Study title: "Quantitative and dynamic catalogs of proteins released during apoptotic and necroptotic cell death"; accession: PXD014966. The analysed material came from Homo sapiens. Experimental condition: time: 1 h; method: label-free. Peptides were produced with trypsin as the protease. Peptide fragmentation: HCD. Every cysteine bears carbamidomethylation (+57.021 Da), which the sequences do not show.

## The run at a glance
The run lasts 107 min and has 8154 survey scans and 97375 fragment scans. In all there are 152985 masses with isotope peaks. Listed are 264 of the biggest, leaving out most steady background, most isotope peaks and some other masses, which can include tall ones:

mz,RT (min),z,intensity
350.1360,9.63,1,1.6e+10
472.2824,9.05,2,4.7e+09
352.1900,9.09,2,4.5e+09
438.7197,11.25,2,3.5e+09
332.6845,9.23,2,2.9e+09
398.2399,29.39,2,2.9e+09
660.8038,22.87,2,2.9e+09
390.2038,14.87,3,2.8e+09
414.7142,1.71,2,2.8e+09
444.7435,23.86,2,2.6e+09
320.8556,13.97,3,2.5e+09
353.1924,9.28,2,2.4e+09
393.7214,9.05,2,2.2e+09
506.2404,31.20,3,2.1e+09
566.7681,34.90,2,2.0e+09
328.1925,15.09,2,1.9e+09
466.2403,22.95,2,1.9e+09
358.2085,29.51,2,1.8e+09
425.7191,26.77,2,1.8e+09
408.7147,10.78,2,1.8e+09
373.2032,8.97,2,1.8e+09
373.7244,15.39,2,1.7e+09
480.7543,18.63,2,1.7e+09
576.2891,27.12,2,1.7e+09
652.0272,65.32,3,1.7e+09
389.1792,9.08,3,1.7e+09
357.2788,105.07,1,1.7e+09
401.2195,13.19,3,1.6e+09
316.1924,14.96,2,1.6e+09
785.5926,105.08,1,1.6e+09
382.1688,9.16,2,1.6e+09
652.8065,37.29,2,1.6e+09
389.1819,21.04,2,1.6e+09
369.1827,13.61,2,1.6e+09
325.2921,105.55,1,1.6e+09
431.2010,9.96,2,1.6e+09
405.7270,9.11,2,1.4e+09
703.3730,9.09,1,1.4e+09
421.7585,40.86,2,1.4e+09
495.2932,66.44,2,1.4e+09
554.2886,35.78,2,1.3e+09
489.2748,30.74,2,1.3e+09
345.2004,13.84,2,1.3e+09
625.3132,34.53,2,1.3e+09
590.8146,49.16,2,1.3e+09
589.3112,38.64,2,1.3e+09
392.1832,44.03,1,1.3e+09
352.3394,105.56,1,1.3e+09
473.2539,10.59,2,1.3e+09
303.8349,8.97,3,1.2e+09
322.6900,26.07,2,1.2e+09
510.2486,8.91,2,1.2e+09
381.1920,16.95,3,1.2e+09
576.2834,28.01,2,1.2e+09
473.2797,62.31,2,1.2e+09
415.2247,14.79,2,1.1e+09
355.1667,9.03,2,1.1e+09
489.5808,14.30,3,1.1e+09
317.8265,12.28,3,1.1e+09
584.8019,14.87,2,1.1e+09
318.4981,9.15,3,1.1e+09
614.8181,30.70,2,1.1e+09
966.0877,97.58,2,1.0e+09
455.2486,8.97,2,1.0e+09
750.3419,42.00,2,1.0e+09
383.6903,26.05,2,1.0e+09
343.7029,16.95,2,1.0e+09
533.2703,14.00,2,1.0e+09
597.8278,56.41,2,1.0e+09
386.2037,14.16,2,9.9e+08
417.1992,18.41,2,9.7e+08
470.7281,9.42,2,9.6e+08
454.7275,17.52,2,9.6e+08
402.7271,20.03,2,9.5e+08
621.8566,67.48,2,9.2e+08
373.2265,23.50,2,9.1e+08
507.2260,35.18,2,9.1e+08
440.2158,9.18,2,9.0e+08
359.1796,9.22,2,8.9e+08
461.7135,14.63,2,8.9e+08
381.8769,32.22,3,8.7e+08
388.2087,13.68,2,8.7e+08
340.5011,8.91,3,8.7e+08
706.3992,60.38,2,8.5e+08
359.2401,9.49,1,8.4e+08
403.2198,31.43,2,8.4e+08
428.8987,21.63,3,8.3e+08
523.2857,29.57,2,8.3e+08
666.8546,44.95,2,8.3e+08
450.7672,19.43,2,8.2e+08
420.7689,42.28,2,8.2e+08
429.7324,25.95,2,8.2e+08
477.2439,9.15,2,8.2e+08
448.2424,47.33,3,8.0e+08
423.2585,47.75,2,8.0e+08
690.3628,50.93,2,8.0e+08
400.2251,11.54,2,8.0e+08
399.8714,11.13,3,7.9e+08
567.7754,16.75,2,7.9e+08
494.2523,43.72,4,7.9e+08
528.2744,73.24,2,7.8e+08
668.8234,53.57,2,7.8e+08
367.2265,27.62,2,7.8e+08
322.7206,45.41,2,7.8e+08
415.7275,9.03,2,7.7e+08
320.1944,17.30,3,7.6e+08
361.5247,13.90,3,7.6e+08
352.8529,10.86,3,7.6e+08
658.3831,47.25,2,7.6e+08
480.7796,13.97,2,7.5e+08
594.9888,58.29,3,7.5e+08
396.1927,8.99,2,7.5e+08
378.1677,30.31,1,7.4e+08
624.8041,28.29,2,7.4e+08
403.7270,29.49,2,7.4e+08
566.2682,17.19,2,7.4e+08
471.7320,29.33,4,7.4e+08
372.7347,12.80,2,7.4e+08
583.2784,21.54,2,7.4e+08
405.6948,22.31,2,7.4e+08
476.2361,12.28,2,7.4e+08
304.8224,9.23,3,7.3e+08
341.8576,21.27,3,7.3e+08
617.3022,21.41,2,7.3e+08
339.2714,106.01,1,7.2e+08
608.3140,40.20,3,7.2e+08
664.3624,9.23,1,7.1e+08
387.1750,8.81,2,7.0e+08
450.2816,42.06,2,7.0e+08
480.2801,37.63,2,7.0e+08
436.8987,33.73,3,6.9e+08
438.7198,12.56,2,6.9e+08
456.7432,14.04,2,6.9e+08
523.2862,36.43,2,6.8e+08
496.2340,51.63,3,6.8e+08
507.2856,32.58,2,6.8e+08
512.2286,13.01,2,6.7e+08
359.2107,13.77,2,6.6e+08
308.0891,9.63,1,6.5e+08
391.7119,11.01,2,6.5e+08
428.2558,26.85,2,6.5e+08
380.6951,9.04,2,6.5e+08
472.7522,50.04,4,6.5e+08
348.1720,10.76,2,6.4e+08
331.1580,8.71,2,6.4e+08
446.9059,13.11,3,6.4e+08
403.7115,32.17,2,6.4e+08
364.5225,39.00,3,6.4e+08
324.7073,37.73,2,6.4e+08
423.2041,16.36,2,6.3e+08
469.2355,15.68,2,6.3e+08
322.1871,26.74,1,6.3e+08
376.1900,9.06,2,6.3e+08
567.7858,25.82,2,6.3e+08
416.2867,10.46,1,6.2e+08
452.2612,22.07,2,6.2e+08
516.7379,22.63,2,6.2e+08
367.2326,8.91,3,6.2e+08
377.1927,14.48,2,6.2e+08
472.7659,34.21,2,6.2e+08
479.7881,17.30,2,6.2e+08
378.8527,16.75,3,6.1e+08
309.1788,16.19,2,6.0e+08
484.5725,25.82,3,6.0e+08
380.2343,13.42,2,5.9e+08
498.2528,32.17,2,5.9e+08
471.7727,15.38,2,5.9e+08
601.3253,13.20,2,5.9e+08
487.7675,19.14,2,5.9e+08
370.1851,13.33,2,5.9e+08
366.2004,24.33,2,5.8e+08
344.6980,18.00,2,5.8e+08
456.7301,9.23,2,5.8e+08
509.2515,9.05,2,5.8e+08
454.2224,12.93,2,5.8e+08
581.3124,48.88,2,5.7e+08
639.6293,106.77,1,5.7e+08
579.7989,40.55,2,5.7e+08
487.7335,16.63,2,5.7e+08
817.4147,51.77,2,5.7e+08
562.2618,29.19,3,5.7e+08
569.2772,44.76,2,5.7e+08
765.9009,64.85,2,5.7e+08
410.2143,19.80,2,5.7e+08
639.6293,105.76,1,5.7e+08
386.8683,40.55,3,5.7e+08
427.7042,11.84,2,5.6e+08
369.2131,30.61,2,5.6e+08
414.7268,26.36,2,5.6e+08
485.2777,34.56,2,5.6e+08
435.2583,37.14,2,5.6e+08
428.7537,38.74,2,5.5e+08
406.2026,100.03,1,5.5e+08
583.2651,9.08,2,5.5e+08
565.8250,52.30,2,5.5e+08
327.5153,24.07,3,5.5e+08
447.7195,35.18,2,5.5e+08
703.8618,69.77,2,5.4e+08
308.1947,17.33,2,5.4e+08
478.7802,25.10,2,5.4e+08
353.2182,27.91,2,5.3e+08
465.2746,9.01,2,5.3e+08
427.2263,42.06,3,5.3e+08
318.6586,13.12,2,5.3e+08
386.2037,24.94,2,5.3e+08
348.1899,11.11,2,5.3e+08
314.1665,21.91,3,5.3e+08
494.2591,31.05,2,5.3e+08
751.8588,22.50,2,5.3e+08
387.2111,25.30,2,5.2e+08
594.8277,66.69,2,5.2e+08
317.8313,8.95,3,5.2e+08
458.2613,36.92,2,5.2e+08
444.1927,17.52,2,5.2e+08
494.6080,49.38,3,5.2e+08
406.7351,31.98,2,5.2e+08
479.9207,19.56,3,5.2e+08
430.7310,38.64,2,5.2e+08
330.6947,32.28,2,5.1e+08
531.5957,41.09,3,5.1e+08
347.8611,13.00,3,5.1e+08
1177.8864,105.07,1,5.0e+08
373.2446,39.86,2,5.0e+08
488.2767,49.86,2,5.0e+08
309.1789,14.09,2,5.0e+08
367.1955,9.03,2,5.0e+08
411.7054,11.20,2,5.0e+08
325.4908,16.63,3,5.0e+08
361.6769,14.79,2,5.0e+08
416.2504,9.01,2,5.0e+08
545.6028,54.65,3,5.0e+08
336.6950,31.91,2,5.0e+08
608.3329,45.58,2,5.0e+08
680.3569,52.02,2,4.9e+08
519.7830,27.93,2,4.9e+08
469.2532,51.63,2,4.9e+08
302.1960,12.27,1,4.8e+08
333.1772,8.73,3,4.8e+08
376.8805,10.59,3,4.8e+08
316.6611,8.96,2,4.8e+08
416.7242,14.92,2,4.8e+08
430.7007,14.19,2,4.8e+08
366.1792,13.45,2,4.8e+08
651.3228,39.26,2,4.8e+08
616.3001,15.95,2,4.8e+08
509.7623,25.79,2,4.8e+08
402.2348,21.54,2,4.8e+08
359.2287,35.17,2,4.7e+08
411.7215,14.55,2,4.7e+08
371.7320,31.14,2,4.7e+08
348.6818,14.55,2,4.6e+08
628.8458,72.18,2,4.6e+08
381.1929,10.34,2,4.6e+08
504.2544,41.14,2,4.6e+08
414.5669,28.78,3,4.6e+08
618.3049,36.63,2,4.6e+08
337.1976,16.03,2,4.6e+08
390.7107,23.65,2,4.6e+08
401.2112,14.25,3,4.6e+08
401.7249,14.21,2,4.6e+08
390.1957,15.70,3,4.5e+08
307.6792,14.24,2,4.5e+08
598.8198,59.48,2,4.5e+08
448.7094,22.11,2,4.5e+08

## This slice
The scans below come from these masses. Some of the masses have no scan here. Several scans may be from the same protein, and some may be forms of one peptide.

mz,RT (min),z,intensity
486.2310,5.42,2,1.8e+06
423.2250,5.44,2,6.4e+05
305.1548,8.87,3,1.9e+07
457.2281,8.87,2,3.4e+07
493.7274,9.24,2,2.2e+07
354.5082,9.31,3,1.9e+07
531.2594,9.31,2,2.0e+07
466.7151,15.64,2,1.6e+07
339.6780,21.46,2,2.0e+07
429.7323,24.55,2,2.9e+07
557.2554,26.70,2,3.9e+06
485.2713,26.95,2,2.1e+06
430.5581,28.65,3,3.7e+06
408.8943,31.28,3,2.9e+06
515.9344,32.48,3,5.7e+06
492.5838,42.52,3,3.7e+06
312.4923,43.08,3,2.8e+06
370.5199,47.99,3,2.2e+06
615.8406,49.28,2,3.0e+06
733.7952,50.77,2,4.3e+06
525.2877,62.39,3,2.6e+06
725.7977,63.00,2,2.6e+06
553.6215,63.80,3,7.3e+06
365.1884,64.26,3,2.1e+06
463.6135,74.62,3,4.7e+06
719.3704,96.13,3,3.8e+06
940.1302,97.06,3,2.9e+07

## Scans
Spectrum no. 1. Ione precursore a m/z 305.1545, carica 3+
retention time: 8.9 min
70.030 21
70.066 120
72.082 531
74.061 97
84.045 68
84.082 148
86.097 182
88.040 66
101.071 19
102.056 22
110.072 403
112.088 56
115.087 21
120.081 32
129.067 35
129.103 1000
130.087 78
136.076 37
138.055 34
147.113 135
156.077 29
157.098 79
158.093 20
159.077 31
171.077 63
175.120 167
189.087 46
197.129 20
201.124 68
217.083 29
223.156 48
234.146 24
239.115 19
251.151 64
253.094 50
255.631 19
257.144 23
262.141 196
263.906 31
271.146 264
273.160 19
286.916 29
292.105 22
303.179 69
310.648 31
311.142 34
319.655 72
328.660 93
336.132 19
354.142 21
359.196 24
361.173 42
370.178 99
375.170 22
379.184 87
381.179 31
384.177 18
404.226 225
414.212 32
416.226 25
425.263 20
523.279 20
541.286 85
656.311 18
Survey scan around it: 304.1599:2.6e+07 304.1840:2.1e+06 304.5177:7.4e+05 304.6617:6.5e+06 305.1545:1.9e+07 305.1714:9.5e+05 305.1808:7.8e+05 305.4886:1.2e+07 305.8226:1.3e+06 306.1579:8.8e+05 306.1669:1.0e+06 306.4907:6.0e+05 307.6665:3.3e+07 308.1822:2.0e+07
Peptide call: GVTDHTQR, probability 99%
Protein: Cytoplasmic dynein 1 heavy chain 1 (DYNC1H1, Q14204)
Labelled peaks: [(129.10, "a2"), (72.08, "V immonium"), (110.07, "H immonium"), (271.15, "y4++"), (404.23, "y3"), (262.14, "y4-H2O++"), (175.12, "y1"), (74.06, "T immonium"), (328.66, "y5++"), (379.18, "y6++"), (541.29, "y4"), (157.10, "b2"), (319.66, "y5-H2O++"), (303.18, "y2"), (201.12, "internal-VT"), (84.05, "Q-NH3 immonium"), (88.04, "D immonium"), (112.09, "R-NH3 immonium"), (253.09, "internal-DH"), (189.09, "internal-TD-CO"), (217.08, "internal-TD"), (354.14, "internal-TDH"), (523.28, "y4-H2O"), (158.09, "y1-NH3"), (101.07, "Q immonium"), (336.13, "internal-TDH-H2O"), (239.12, "internal-HT"), (656.31, "y5")]

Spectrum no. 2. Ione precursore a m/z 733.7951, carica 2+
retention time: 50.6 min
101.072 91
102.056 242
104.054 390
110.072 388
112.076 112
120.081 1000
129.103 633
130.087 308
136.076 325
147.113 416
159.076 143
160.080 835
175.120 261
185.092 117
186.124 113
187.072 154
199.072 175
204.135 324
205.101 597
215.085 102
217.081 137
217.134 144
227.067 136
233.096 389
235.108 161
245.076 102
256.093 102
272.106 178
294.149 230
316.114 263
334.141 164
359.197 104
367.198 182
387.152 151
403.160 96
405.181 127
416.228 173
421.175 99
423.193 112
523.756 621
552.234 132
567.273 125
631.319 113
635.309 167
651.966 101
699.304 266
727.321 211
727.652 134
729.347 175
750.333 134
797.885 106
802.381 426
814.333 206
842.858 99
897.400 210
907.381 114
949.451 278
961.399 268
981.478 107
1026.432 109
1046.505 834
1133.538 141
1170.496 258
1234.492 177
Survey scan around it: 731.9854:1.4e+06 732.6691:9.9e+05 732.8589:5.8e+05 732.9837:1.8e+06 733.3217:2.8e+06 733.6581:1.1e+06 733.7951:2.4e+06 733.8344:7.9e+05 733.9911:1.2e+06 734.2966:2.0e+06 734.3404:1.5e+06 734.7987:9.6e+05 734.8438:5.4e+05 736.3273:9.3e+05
Peptide call: MTGSEFDFEEM[Oxidation]K, probability 99%
Protein: Rab GDP dissociation inhibitor beta (GDI2, P50395)
Labelled peaks: [(120.08, "F immonium"), (129.10, "y1-H2O"), (205.10, "a2"), (147.11, "y1"), (104.05, "M immonium"), (233.10, "b2"), (130.09, "y1-NH3"), (961.40, "y7"), (699.30, "y5"), (1170.50, "y10-CH4SO"), (102.06, "E immonium"), (294.15, "y2"), (897.40, "y7-CH4SO"), (814.33, "y6"), (272.11, "b3-H2O"), (1234.49, "y10"), (635.31, "y5-CH4SO"), (750.33, "y6-CH4SO"), (552.23, "y4"), (405.18, "y3-H2O"), (423.19, "y3"), (359.20, "y3-CH4SO"), (215.09, "b2-H2O")]
Another precursor seems to contribute: ADFSPFGNSQGPSR [z=2] - y1 175.12, b2 187.07, b3 334.14, y4 416.23, b4 421.18, y6 631.32, y8 802.38, y9 949.45, y10 1046.51, y11 1133.54

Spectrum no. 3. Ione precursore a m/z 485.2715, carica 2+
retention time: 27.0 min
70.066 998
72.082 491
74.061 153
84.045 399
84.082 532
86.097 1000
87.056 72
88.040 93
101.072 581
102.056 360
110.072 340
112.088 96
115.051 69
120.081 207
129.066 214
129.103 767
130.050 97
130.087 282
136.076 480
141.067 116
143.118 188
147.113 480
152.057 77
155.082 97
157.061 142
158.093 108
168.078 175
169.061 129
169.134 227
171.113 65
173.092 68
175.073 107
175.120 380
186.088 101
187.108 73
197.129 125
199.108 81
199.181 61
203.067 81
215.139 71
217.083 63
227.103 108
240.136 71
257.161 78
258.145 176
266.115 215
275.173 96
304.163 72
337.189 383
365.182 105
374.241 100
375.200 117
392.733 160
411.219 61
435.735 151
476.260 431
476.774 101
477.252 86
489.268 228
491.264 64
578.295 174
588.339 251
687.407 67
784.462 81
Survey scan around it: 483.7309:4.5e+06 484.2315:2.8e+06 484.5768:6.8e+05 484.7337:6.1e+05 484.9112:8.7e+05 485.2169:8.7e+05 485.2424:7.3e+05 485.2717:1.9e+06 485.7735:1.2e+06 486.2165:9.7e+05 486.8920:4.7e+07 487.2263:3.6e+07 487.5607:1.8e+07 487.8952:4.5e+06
Peptide call: QGPVVDVQK, probability 99%
Protein: WD repeat- and FYVE domain-containing protein 4 (WDFY4, Q6ZS81)
Labelled peaks: [(70.07, "P immonium"), (129.10, "y1-H2O"), (101.07, "a1"), (84.08, "K-NH3 immonium"), (72.08, "V immonium"), (147.11, "y1"), (84.05, "Q-NH3 immonium"), (130.09, "y1-NH3"), (588.34, "y5"), (489.27, "y4"), (266.12, "b3-NH3"), (258.15, "y2-NH3"), (168.08, "b2-H2O"), (578.30, "b6-H2O"), (392.73, "y7++"), (169.06, "b2-NH3"), (158.09, "a2"), (365.18, "b4-NH3"), (186.09, "b2"), (374.24, "y3"), (275.17, "y2"), (88.04, "D immonium"), (784.46, "y7"), (257.16, "y2-H2O"), (687.41, "y6")]

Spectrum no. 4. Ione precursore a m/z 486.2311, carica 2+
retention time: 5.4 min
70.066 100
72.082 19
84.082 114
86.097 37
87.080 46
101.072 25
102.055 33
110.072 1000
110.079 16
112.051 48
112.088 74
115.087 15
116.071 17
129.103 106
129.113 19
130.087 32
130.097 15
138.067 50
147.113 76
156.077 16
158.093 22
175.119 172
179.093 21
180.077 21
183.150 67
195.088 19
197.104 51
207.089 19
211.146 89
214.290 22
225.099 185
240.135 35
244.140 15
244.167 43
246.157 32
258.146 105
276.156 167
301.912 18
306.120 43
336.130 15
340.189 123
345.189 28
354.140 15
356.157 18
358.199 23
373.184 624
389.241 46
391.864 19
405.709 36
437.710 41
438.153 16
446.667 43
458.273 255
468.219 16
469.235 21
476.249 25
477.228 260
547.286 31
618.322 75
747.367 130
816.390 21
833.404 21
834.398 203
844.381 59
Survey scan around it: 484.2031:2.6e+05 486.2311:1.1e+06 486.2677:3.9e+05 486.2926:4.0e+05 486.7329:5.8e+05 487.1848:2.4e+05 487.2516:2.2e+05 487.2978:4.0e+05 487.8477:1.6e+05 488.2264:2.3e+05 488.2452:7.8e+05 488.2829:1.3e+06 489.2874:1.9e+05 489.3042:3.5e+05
Peptide call: HSEAATAQ[Deamidated]R, probability 98%
Protein: Heterogeneous nuclear ribonucleoprotein D0 (HNRNPD, Q14103)
Labelled peaks: [(110.07, "H immonium"), (477.23, "prec-H2O++"), (834.40, "y8"), (225.10, "b2"), (175.12, "y1"), (747.37, "y7"), (618.32, "y6"), (112.09, "R-NH3 immonium"), (197.10, "a2"), (102.06, "E immonium"), (547.29, "y5"), (476.25, "y4"), (158.09, "y1-NH3"), (816.39, "y8-H2O"), (129.11, "R immonium"), (207.09, "b2-H2O"), (336.13, "b3-H2O"), (354.14, "b3")]

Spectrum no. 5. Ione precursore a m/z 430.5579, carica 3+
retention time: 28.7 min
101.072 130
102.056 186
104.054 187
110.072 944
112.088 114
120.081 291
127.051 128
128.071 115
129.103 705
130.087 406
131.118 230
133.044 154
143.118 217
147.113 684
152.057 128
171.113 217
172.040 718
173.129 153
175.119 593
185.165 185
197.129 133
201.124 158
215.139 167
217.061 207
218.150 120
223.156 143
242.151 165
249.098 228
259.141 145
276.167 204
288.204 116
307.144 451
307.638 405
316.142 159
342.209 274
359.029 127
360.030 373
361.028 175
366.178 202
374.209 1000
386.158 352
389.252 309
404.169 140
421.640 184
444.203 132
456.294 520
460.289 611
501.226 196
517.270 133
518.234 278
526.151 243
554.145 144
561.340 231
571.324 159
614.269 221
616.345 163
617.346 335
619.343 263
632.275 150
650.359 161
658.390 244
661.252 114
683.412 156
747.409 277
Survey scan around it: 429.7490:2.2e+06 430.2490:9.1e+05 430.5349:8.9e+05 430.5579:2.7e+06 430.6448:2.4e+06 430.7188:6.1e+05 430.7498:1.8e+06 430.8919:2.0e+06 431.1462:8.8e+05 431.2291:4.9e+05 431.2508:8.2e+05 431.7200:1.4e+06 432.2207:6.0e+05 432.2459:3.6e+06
Peptide call: EHHIDPTAITR, probability 99%
Protein: Plasmanylethanolamine desaturase 1 (PEDS1, A5PLL7)
Labelled peaks: [(110.07, "H immonium"), (460.29, "y4"), (175.12, "y1"), (307.64, "b5-H2O++"), (386.16, "b3-H2O"), (389.25, "y3"), (658.39, "y6"), (561.34, "y5"), (249.10, "b2-H2O"), (614.27, "b5-H2O"), (276.17, "y2"), (366.18, "internal-HID"), (102.06, "a1"), (632.28, "b5"), (259.14, "y2-NH3"), (404.17, "b3"), (112.09, "R-NH3 immonium")]

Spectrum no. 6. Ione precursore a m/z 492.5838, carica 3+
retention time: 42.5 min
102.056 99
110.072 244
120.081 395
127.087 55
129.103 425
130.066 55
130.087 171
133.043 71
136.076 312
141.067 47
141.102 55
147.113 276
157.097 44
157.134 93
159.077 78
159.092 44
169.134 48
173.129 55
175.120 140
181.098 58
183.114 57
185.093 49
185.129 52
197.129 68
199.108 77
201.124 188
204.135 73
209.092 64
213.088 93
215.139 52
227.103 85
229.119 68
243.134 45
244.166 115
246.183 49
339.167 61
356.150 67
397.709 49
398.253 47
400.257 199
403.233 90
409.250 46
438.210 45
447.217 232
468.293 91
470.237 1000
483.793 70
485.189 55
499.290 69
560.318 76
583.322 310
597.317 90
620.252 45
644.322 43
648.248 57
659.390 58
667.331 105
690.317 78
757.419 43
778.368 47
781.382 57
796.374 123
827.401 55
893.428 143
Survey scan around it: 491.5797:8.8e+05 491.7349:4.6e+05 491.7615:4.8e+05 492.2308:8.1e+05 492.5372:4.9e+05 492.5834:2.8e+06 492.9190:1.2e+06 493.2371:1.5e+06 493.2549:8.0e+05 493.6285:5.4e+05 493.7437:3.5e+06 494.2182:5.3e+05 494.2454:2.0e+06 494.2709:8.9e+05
Peptide call: RTPDLPEEEYVK, probability 99%
Protein: Telomeric repeat-binding factor 2-interacting protein 1 (TERF2IP, Q9NYB0)
Labelled peaks: [(470.24, "b4"), (129.10, "y1-H2O"), (136.08, "Y immonium"), (583.32, "b5"), (147.11, "y1"), (447.22, "y7++"), (130.09, "y1-NH3"), (893.43, "y7"), (796.37, "y6"), (667.33, "y5"), (102.06, "E immonium"), (485.19, "internal-PEEE"), (246.18, "y2"), (778.37, "y6-H2O"), (409.25, "y3"), (438.21, "y7-H2O++")]

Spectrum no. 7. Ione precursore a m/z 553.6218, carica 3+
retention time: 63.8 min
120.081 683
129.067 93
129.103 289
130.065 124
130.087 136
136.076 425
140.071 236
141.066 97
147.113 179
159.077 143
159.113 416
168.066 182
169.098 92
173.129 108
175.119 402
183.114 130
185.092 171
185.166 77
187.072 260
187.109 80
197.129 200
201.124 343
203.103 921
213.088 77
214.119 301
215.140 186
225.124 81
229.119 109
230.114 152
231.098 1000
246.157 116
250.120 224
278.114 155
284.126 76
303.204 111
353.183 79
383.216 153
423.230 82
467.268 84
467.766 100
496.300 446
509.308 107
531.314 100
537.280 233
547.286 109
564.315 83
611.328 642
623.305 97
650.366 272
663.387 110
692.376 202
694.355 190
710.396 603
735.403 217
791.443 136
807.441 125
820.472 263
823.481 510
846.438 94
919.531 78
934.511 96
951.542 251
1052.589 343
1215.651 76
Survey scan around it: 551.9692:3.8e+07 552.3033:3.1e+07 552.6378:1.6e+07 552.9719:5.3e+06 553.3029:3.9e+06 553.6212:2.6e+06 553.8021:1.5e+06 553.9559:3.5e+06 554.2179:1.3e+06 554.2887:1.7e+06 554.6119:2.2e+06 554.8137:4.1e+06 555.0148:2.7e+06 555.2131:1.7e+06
Peptide call: TEVNYTQLVDLHAR, probability 99%
Protein: Phospholipid hydroperoxide glutathione peroxidase GPX4 (GPX4, P36969)
Labelled peaks: [(231.10, "b2"), (203.10, "a2"), (611.33, "y5"), (710.40, "y6"), (823.48, "y7"), (496.30, "y4"), (136.08, "Y immonium"), (175.12, "y1"), (1052.59, "y9"), (201.12, "internal-EV-CO"), (214.12, "internal-VN"), (951.54, "y8"), (250.12, "internal-NY-CO"), (278.11, "internal-NY"), (383.22, "y3"), (230.11, "internal-TQ"), (246.16, "y2"), (229.12, "internal-EV"), (934.51, "y8-NH3"), (467.27, "y8-H2O++"), (213.09, "b2-H2O"), (1215.65, "y10")]

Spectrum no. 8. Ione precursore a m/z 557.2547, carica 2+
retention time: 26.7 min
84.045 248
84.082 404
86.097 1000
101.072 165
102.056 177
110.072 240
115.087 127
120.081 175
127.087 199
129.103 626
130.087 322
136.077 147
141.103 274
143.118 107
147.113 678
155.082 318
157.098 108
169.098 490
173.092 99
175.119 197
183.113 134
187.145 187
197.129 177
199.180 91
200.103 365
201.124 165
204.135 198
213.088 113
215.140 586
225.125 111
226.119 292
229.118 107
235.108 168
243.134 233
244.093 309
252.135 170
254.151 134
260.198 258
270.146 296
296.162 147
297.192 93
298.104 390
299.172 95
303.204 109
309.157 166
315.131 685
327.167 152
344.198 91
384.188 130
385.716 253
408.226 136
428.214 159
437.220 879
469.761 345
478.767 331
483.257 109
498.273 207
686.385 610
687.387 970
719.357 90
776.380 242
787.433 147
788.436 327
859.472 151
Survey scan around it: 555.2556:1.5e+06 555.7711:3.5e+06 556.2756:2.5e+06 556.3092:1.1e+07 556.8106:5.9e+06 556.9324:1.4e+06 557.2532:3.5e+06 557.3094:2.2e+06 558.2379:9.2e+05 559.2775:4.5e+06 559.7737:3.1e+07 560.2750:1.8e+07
Peptide call: [Gln->pyro-Glu]-QEPGSNEEIK, probability 98%
Protein: Phospholipid hydroperoxide glutathione peroxidase GPX4 (GPX4, P36969)
Labelled peaks: [(86.10, "L/I immonium"), (437.22, "y8++"), (147.11, "y1"), (129.10, "y1-H2O"), (84.08, "K-NH3 immonium"), (130.09, "y1-NH3"), (260.20, "y2"), (84.05, "a1"), (776.38, "y7"), (102.06, "E immonium"), (101.07, "Q immonium"), (428.21, "y8-H2O++"), (213.09, "a2"), (719.36, "y6")]
Another precursor seems to contribute: VGPATPSAQVGK [z=2] - b2 157.10, y2 204.14, b3 254.15, y3 303.20, y7 686.39, y8 787.43

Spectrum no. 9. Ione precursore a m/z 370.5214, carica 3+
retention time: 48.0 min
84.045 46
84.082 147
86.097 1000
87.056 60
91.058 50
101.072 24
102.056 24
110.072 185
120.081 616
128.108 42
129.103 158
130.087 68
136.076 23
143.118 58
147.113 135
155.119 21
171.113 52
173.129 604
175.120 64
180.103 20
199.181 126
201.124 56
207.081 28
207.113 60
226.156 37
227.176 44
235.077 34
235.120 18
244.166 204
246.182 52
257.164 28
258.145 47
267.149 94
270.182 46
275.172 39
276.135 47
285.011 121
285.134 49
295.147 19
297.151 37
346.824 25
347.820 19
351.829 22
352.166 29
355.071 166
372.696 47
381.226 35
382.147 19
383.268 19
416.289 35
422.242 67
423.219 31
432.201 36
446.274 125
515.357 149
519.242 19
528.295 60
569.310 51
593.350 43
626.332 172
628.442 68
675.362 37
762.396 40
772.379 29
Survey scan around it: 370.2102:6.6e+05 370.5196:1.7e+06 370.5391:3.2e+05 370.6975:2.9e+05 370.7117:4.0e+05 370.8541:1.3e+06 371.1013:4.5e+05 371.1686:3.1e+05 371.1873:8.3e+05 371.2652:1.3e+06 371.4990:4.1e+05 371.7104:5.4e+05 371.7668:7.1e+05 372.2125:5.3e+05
Peptide call: SIM[Oxidation]SFFHPK, probability 99%
Protein: DNA ligase 1 (LIG1, P18858)
Labelled peaks: [(86.10, "L/I immonium"), (120.08, "F immonium"), (173.13, "a2"), (244.17, "y2"), (110.07, "H immonium"), (129.10, "y1-H2O"), (84.08, "K-NH3 immonium"), (147.11, "y1"), (267.15, "internal-FF-CO"), (130.09, "y1-NH3"), (528.30, "y4"), (201.12, "b2"), (285.13, "internal-FH"), (372.70, "y6-H2O++"), (762.40, "y6"), (675.36, "y5"), (226.16, "y2-H2O"), (432.20, "internal-FFH"), (381.23, "y3"), (235.08, "internal-M[Oxidation]S"), (207.08, "internal-M[Oxidation]S-CO"), (295.15, "internal-FF"), (382.15, "internal-M[Oxidation]SF"), (235.12, "internal-HP")]

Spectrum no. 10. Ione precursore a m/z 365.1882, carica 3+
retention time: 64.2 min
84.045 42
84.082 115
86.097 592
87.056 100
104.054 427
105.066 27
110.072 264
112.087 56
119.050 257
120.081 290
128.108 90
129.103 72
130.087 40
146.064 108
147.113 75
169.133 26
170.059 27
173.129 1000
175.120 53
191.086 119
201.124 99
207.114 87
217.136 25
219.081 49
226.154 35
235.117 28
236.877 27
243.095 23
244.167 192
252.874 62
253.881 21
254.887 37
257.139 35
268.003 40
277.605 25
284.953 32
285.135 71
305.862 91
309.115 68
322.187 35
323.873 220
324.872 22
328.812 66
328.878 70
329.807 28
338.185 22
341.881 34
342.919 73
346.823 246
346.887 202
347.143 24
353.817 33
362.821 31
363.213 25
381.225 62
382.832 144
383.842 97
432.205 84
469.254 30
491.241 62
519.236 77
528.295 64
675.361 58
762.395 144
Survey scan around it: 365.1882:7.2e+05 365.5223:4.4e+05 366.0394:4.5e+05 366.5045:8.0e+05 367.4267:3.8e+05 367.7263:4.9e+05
Compared with scan 9, this peptide measures about 16.00 Da lighter. The peaks in common include that scan's b2, y1, y2, y3, y4, y5 and y6.
Peptide call: SIMSFFHPK, probability 99%
Protein: DNA ligase 1 (LIG1, P18858)
Labelled peaks: [(173.13, "a2"), (86.10, "L/I immonium"), (104.05, "M immonium"), (120.08, "F immonium"), (110.07, "H immonium"), (244.17, "y2"), (762.40, "y6"), (191.09, "internal-MS-CO"), (84.08, "K-NH3 immonium"), (201.12, "b2"), (432.21, "internal-FFH"), (519.24, "internal-SFFH"), (147.11, "y1"), (129.10, "y1-H2O"), (285.14, "internal-FH"), (528.30, "y4"), (381.23, "y3"), (675.36, "y5"), (219.08, "internal-MS"), (130.09, "y1-NH3"), (257.14, "internal-FH-CO"), (226.15, "y2-H2O"), (363.21, "y3-H2O"), (338.19, "y5++")]

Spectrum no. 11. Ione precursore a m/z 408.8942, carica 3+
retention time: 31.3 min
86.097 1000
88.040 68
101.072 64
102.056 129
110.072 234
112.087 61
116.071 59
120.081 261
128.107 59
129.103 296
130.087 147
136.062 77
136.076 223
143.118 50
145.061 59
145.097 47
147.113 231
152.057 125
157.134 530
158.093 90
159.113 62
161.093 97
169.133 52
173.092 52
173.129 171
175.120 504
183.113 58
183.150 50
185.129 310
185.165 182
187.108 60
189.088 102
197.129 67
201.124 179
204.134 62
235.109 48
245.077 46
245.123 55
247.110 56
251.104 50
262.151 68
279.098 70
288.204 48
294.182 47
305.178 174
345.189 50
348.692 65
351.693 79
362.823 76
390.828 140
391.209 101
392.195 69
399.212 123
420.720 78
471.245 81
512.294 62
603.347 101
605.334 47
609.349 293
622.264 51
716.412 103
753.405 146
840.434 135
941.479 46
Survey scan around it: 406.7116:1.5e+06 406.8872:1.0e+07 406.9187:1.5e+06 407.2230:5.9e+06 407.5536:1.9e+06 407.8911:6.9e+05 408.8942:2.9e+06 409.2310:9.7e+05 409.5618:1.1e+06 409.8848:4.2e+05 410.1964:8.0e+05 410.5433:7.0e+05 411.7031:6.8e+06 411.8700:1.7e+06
Peptide call: ALVTSGSPLHSR, probability 99%
Protein: WD repeat- and FYVE domain-containing protein 4 (WDFY4, Q6ZS81)
Labelled peaks: [(86.10, "L/I immonium"), (157.13, "a2"), (175.12, "y1"), (185.13, "b2"), (609.35, "y5"), (110.07, "H immonium"), (201.12, "internal-VT"), (305.18, "y5++"), (173.13, "internal-VT-CO"), (753.41, "y7"), (840.43, "y8"), (399.21, "y3"), (189.09, "internal-TS"), (161.09, "internal-TS-CO"), (158.09, "y1-NH3"), (471.25, "y9++"), (420.72, "y8++"), (262.15, "y2"), (348.69, "y6++"), (512.29, "y4"), (112.09, "R-NH3 immonium"), (145.06, "internal-SG"), (183.11, "internal-VT-H2O"), (245.12, "y2-NH3"), (941.48, "y9")]

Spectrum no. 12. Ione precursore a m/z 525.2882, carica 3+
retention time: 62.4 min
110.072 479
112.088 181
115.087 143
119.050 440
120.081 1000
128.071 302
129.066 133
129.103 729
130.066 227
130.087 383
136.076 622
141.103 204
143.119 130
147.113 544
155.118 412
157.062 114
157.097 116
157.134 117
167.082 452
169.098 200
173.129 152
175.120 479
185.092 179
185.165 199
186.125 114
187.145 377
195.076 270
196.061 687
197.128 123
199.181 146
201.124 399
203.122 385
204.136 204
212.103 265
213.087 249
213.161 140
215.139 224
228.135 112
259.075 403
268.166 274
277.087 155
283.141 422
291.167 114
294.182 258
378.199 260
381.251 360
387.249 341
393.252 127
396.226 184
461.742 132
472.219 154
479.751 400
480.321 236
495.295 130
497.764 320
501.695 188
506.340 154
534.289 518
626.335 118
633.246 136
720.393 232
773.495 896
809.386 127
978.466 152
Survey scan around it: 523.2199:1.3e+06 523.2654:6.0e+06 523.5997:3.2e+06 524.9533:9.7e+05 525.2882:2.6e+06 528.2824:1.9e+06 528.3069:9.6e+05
Peptide call: no reliable match

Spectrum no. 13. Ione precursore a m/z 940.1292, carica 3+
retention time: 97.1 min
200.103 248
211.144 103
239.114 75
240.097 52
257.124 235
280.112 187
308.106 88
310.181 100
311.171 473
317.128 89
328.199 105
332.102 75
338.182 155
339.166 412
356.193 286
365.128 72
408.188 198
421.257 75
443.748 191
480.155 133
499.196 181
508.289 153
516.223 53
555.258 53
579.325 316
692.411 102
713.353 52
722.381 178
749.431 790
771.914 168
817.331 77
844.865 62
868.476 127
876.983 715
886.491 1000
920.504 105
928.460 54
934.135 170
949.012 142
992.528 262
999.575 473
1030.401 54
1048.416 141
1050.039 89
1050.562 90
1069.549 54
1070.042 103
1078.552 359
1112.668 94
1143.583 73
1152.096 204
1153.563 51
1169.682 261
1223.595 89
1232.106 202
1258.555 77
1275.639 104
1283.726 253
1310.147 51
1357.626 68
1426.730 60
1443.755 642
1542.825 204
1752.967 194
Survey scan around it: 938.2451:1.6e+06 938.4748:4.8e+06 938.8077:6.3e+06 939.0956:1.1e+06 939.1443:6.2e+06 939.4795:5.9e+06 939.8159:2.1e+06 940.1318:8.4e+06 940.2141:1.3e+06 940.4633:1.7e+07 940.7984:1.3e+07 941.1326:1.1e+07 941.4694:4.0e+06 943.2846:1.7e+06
Peptide call: QAGVCFGDSGSPLVCNGLIHGIASFVR, probability 99%
Protein: Neutrophil elastase (ELANE, P08246)
Labelled peaks: [(886.49, "y8"), (749.43, "y7"), (876.98, "y16++"), (1443.76, "y13"), (999.58, "y9"), (339.17, "b4-NH3"), (1078.55, "y21++"), (579.33, "y5"), (356.19, "b4"), (992.53, "y19++"), (1169.68, "y11"), (1283.73, "y12"), (200.10, "b2"), (257.12, "b3"), (1152.10, "y22++"), (1542.83, "y14"), (1232.11, "y23++"), (1752.97, "y16"), (443.75, "y8++"), (280.11, "internal-CF-CO"), (499.20, "b5-NH3"), (722.38, "y13++"), (934.14, "prec-H2O+++"), (771.91, "y14++"), (338.18, "b4-H2O"), (508.29, "y4"), (949.01, "y18++"), (1048.42, "b11-H2O"), (480.16, "internal-CFGD"), (868.48, "y8-H2O"), (920.50, "y17++"), (328.20, "a4"), (211.14, "internal-PL"), (1070.04, "y21-NH3++"), (692.41, "y6"), (1112.67, "y10"), (1223.60, "y23-NH3++"), (1050.04, "y20++"), (317.13, "internal-GVC"), (308.11, "internal-CF"), (817.33, "b8-H2O"), (1258.56, "b13-H2O"), (332.10, "internal-CNG"), (421.26, "y3"), (239.11, "b3-H2O"), (1143.58, "y22-NH3++"), (365.13, "internal-CFG"), (1357.63, "b14-H2O"), (1426.73, "y13-NH3"), (1069.55, "y21-H2O++"), (516.22, "b5"), (240.10, "b3-NH3"), (1310.15, "y25++")]

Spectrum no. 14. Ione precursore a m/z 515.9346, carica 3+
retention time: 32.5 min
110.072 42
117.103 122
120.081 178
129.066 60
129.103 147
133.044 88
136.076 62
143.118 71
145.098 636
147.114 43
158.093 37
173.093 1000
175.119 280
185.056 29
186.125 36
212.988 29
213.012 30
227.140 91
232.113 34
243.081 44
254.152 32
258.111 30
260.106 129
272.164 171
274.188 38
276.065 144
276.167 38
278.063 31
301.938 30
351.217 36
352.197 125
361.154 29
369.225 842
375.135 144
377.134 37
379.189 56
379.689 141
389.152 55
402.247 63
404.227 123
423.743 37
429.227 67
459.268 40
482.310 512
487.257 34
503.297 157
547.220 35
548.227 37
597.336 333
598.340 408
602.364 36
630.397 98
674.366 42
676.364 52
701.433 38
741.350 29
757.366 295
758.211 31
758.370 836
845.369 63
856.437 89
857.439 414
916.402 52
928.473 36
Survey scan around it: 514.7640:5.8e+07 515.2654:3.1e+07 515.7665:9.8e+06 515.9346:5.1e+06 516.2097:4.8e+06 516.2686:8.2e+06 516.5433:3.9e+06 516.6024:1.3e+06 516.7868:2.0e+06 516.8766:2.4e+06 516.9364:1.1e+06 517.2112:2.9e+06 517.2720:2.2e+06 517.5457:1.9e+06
Peptide call: AKTDAGGEDAILQTR, probability 90%
Protein: Ubiquitin-like-conjugating enzyme ATG3 (ATG3, Q9NT62)
Labelled peaks: [(175.12, "y1"), (404.23, "y3"), (630.40, "y5"), (845.37, "b9"), (916.40, "b10"), (701.43, "y6"), (276.17, "y2"), (158.09, "y1-NH3"), (351.22, "y6++"), (928.47, "y8-NH3"), (487.26, "b5")]
Another precursor seems to contribute: TAVCDIPPR [z=2] - b2 173.09, y3 369.23, y4 482.31, b5 547.22, y5 597.34, y6 757.37, y7 856.44

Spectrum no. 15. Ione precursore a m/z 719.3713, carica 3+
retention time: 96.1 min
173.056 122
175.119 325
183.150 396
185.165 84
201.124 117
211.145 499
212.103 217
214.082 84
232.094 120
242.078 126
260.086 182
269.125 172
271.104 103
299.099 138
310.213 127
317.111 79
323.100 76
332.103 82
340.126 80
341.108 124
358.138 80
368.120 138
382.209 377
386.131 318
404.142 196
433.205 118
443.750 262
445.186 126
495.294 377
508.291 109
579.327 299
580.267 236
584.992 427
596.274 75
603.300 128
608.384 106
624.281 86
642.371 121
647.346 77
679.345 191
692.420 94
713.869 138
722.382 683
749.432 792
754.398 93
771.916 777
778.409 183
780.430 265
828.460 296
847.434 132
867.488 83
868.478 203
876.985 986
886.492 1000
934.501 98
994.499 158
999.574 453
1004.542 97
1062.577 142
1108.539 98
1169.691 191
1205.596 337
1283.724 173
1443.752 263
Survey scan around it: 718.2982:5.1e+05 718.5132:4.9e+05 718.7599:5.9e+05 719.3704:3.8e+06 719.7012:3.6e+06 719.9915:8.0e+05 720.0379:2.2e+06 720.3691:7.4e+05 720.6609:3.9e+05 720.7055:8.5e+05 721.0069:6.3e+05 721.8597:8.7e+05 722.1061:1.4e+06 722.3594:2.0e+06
Compared with scan 13, this peptide measures about 662.27 Da lighter. Recurring here: scan 13's y8++, y9, y11, y12, y13, y13++, y14++ and y16++.
Peptide call: GDSGSPLVCNGLIHGIASFVR, probability 99%
Protein: Neutrophil elastase (ELANE, P08246)
Labelled peaks: [(886.49, "y8"), (876.99, "y16++"), (749.43, "y7"), (771.92, "y14++"), (722.38, "y13++"), (211.15, "internal-PL"), (999.57, "y9"), (183.15, "internal-PL-CO"), (175.12, "y1"), (386.13, "b5-H2O"), (579.33, "y5"), (828.46, "y15++"), (1443.75, "y13"), (443.75, "y8++"), (868.48, "y8-H2O"), (404.14, "b5"), (1169.69, "y11"), (260.09, "b3"), (1283.72, "y12"), (713.87, "y13-NH3++"), (299.10, "b4-H2O"), (310.21, "internal-PLV"), (445.19, "internal-CNGL"), (242.08, "b3-H2O"), (173.06, "b2"), (642.37, "y12++"), (232.09, "a3"), (508.29, "y4"), (332.10, "internal-CNG"), (317.11, "b4"), (596.27, "b7-H2O")]

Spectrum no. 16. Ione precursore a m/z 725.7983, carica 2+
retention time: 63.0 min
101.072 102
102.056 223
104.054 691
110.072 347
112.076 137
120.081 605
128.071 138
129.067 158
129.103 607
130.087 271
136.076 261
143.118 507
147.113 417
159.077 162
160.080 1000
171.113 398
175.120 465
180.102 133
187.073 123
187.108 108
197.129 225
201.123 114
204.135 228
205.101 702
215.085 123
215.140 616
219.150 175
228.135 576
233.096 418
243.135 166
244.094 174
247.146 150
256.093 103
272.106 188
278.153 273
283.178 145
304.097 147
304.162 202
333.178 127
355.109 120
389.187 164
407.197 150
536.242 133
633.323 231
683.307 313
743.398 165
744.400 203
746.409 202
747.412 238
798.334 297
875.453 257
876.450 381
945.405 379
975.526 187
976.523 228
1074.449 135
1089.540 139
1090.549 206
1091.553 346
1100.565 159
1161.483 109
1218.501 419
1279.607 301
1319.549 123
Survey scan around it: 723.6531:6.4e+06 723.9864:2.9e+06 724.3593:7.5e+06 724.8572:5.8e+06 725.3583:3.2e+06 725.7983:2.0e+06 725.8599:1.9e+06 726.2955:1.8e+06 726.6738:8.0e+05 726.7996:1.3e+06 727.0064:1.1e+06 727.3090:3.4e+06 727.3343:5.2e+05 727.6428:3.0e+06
Relative to scan 2, the neutral mass is about 15.99 Da lighter. Recurring here: scan 2's b2 and y1. Moved by the same mass: that scan's y2 to 278.15, y3 to 407.20, y4 to 536.24, y5 to 683.31, y6 to 798.33.
Peptide call: MTGSEFDFEEMK, probability 99%
Protein: Rab GDP dissociation inhibitor beta (GDI2, P50395)
Labelled peaks: [(205.10, "a2"), (104.05, "M immonium"), (129.10, "y1-H2O"), (120.08, "F immonium"), (1218.50, "y10"), (233.10, "b2"), (147.11, "y1"), (945.41, "y7"), (683.31, "y5"), (798.33, "y6"), (278.15, "y2"), (130.09, "y1-NH3"), (102.06, "E immonium"), (272.11, "b3-H2O"), (389.19, "y3-H2O"), (407.20, "y3"), (1074.45, "y8"), (536.24, "y4"), (1319.55, "y11"), (215.09, "b2-H2O"), (1161.48, "y9")]
Another precursor seems to contribute: VAGMDVELTVEER [z=2] - b2 171.11, y1 175.12, b3 228.14, y2 304.16, y5 633.32, y6 746.41, y7 875.45, y9 1089.54

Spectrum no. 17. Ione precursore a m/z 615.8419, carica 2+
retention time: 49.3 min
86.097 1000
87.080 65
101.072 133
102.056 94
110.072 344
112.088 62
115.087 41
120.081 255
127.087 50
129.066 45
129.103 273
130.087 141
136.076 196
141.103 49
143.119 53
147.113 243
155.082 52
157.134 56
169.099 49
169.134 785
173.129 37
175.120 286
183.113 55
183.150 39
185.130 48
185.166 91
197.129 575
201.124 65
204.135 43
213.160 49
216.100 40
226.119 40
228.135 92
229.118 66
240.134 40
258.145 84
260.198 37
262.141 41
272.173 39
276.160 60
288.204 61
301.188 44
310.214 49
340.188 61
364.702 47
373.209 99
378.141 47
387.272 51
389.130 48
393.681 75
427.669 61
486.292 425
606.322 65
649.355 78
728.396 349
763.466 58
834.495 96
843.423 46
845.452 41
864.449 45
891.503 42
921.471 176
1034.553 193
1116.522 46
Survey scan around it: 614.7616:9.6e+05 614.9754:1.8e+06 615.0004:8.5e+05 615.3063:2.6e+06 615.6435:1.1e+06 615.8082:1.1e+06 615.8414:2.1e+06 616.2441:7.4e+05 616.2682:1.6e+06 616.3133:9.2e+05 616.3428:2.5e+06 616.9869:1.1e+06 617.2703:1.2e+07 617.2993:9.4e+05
Peptide call: PVIGSQYPLEK, probability 99%
Protein: Quinone oxidoreductase (CRYZ, Q08257)
Labelled peaks: [(86.10, "L/I immonium"), (169.13, "a2"), (197.13, "b2"), (486.29, "y4"), (129.10, "y1-H2O"), (147.11, "y1"), (136.08, "Y immonium"), (1034.55, "y9"), (921.47, "y8"), (130.09, "y1-NH3"), (101.07, "Q immonium"), (102.06, "E immonium"), (185.17, "internal-VI-CO"), (258.15, "y2-H2O"), (649.36, "y5"), (340.19, "internal-PLE"), (310.21, "b3"), (213.16, "internal-VI"), (864.45, "y7"), (216.10, "internal-SQ")]

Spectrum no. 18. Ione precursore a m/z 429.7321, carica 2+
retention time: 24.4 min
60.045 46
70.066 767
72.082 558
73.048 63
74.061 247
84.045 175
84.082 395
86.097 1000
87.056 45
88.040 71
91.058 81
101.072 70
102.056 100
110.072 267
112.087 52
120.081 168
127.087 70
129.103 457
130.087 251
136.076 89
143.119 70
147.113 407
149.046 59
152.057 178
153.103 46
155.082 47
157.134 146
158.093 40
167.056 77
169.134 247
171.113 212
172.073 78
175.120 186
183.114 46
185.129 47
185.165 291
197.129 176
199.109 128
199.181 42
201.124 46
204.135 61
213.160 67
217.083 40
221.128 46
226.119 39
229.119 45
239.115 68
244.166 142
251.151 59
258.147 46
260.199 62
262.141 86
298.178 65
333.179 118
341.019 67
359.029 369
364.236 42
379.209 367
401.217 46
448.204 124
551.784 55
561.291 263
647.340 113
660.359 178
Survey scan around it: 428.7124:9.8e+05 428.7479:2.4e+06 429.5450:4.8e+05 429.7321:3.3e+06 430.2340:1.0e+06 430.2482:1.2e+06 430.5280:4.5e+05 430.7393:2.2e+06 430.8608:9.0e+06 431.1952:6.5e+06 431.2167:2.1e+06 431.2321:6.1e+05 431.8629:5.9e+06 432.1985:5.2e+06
Peptide call: TPVIDADK, probability 99%
Protein: Cytoplasmic dynein 1 heavy chain 1 (DYNC1H1, Q14204)
Labelled peaks: [(86.10, "L/I immonium"), (70.07, "P immonium"), (72.08, "V immonium"), (129.10, "y1-H2O"), (147.11, "y1"), (84.08, "K-NH3 immonium"), (379.21, "y7++"), (185.17, "internal-VI-CO"), (561.29, "y5"), (130.09, "y1-NH3"), (169.13, "internal-PV-CO"), (74.06, "a1"), (171.11, "a2"), (660.36, "y6"), (197.13, "internal-PV"), (199.11, "b2"), (448.20, "y4"), (333.18, "y3"), (262.14, "y2"), (88.04, "D immonium"), (213.16, "internal-VI"), (298.18, "b3"), (201.12, "internal-ID-CO"), (229.12, "internal-ID")]

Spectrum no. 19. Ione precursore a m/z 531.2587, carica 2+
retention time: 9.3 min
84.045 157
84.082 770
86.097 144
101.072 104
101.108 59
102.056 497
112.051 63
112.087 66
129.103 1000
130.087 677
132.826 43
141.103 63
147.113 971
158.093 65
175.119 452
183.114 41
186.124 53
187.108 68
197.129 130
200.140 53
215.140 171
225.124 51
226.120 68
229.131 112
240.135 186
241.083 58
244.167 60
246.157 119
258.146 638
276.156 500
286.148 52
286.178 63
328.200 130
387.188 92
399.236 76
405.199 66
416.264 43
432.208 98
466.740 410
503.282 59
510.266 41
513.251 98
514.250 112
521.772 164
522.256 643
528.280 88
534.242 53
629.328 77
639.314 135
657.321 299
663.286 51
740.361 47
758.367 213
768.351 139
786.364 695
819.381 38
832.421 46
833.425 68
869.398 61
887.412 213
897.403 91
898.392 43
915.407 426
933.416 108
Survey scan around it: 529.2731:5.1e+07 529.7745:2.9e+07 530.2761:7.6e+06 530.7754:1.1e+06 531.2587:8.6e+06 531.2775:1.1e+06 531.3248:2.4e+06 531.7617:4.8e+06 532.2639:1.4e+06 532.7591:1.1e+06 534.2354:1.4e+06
Peptide call: ELREEEEK, probability 99%
Protein: Zinc finger matrin-type protein 2 (ZMAT2, Q96NC0)
Labelled peaks: [(129.10, "y1-H2O"), (147.11, "y1"), (84.08, "K-NH3 immonium"), (786.36, "b6"), (130.09, "y1-NH3"), (522.26, "prec-H2O++"), (258.15, "y2-H2O"), (276.16, "y2"), (102.06, "a1"), (915.41, "b7"), (466.74, "y7++"), (657.32, "b5"), (758.37, "a6"), (887.41, "a7"), (215.14, "a2"), (84.05, "E-H2O immonium"), (86.10, "L/I immonium"), (768.35, "b6-H2O"), (639.31, "b5-H2O"), (387.19, "y3-H2O"), (897.40, "b7-H2O"), (528.28, "b4"), (629.33, "a5"), (399.24, "b3"), (112.09, "R-NH3 immonium"), (405.20, "y3"), (101.11, "K immonium"), (534.24, "y4"), (663.29, "y5"), (225.12, "b2-H2O"), (510.27, "b4-H2O"), (819.38, "y6")]

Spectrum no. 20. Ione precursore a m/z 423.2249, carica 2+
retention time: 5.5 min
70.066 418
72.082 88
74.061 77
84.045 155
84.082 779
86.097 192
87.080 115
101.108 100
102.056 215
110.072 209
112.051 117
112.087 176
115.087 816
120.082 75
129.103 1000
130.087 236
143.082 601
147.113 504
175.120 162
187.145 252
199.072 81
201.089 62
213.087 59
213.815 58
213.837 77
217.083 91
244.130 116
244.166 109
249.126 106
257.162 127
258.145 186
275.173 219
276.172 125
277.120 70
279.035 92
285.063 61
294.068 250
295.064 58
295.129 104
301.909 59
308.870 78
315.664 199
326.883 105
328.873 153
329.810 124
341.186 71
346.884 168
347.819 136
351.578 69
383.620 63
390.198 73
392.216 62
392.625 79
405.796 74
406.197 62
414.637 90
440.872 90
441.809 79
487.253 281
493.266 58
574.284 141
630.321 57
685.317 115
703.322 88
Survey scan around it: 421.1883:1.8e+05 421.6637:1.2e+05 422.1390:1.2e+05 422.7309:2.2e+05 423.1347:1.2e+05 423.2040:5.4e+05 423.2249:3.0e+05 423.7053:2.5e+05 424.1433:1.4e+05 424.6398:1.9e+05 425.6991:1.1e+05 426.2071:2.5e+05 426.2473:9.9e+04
Peptide call: KDDKSPR, probability 70%; or QKETSPR, probability 15%
More than one sequence is compatible with the scan.
Protein: E3 ubiquitin-protein ligase ZFP91 (ZFP91, Q96JP5), if the peptide is right
Labelled peaks for the leading candidate: [(84.08, "K-NH3 immonium"), (70.07, "P immonium"), (487.25, "b4"), (112.09, "R-NH3 immonium"), (175.12, "y1"), (574.28, "b5"), (244.13, "b2"), (101.11, "a1")]

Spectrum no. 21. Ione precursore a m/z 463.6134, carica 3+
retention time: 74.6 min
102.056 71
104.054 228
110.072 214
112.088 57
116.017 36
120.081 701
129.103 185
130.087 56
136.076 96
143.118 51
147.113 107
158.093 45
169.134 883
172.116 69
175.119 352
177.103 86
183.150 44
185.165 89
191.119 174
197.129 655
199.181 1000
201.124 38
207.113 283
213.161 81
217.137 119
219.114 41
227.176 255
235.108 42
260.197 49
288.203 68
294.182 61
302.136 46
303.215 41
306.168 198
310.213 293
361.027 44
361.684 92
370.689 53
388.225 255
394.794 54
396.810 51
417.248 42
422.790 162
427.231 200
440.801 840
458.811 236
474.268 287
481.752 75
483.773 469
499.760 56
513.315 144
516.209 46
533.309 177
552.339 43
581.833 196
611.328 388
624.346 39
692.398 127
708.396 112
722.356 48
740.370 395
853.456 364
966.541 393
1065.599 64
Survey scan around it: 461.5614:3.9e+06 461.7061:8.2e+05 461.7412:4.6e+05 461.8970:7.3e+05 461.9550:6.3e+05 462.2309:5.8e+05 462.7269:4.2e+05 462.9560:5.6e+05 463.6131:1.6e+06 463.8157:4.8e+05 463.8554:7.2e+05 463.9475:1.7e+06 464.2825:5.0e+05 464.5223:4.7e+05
Peptide call: IIPVLLEHGLER, probability 99%
Protein: DNA ligase 1 (LIG1, P18858)
Labelled peaks: [(199.18, "a2"), (169.13, "internal-PV-CO"), (197.13, "internal-PV"), (483.77, "y8++"), (740.37, "y6"), (966.54, "y8"), (611.33, "y5"), (853.46, "y7"), (175.12, "y1"), (310.21, "internal-IPV"), (474.27, "y4"), (388.23, "y10+++"), (227.18, "b2"), (110.07, "H immonium"), (427.23, "y7++"), (306.17, "y5++"), (581.83, "y10++"), (533.31, "y9++"), (361.68, "y6-H2O++"), (185.17, "internal-VL-CO"), (213.16, "internal-VL"), (102.06, "E immonium"), (1065.60, "y9"), (112.09, "R-NH3 immonium"), (370.69, "y6++"), (722.36, "y6-H2O"), (158.09, "y1-NH3"), (552.34, "internal-PVLLE"), (417.25, "y3")]

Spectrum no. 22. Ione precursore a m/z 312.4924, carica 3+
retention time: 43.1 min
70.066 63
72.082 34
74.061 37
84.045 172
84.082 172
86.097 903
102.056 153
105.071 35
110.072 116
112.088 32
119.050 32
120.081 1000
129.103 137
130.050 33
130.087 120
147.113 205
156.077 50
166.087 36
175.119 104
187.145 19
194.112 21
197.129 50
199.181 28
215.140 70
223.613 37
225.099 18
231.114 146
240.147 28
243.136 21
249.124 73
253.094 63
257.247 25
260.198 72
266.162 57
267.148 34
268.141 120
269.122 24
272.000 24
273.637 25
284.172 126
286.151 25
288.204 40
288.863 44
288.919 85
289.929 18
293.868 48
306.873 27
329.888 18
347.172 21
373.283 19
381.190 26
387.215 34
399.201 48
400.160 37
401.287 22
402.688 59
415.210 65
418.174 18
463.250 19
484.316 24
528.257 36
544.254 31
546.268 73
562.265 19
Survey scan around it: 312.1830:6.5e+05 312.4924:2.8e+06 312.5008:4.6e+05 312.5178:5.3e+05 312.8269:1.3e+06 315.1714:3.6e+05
Peptide call: LEFFDHK, probability 99%
Protein: Docking protein 1 (DOK1, Q99704)
Labelled peaks: [(120.08, "F immonium"), (86.10, "L/I immonium"), (147.11, "y1"), (84.05, "E-H2O immonium"), (84.08, "K-NH3 immonium"), (102.06, "E immonium"), (129.10, "y1-H2O"), (284.17, "y2"), (130.09, "y1-NH3"), (110.07, "H immonium"), (546.27, "y4"), (215.14, "a2"), (253.09, "internal-DH"), (402.69, "y6-H2O++"), (266.16, "y2-H2O"), (399.20, "y3"), (74.06, "y1++"), (400.16, "internal-FDH"), (528.26, "y4-H2O"), (267.15, "y2-NH3"), (381.19, "y3-H2O"), (273.64, "y4++"), (347.17, "y5++"), (243.14, "b2"), (225.10, "internal-DH-CO")]

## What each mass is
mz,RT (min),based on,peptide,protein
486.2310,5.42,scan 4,HSEAATAQ[Deamidated]R,HNRNPD
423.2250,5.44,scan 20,KDDKSPR (uncertain),"ZFP91, if the peptide is right"
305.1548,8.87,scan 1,GVTDHTQR,DYNC1H1
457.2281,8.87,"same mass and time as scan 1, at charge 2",GVTDHTQR,DYNC1H1
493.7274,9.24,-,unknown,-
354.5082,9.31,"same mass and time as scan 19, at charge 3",ELREEEEK,ZMAT2
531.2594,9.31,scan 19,ELREEEEK,ZMAT2
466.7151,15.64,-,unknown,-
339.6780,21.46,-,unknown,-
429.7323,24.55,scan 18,TPVIDADK,DYNC1H1
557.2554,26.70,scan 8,[Gln->pyro-Glu]-QEPGSNEEIK,GPX4
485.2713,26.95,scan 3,QGPVVDVQK,WDFY4
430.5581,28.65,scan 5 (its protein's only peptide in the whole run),EHHIDPTAITR,PEDS1 (rests on one peptide)
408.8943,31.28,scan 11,ALVTSGSPLHSR,WDFY4
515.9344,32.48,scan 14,AKTDAGGEDAILQTR,ATG3
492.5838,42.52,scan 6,RTPDLPEEEYVK,TERF2IP
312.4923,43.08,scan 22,LEFFDHK,DOK1
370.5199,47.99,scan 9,SIM[Oxidation]SFFHPK,LIG1
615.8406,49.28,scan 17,PVIGSQYPLEK,CRYZ
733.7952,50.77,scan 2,MTGSEFDFEEM[Oxidation]K,GDI2
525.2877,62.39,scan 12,unknown,-
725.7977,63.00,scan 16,MTGSEFDFEEMK,GDI2
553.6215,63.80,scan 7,TEVNYTQLVDLHAR,GPX4
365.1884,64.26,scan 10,SIMSFFHPK,LIG1
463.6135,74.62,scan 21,IIPVLLEHGLER,LIG1
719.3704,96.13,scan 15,GDSGSPLVCNGLIHGIASFVR,ELANE
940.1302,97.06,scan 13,QAGVCFGDSGSPLVCNGLIHGIASFVR,ELANE

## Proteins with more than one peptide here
- Scans 1 and 18: 2 peptides of Cytoplasmic dynein 1 heavy chain 1 (DYNC1H1, Q14204). These scans cover residues 122-129 and 3848-3855 of its 4646 residues.
- Scans 3 and 11: 2 peptides of WD repeat- and FYVE domain-containing protein 4 (WDFY4, Q6ZS81). These scans cover residues 792-800 and 893-904 of its 3184 residues.
- Scans 7 and 8: 2 peptides of Phospholipid hydroperoxide glutathione peroxidase GPX4 (GPX4, P36969). These scans cover residues 76-89 and 108-117 of its 197 residues.
- Scans 9, 10 and 21: 2 peptides of DNA ligase 1 (LIG1, P18858). These scans cover residues 4-12 and 516-527 of its 919 residues.
- Scans 13 and 15: 2 peptides of Neutrophil elastase (ELANE, P08246). These scans cover residues 194-220 of its 267 residues.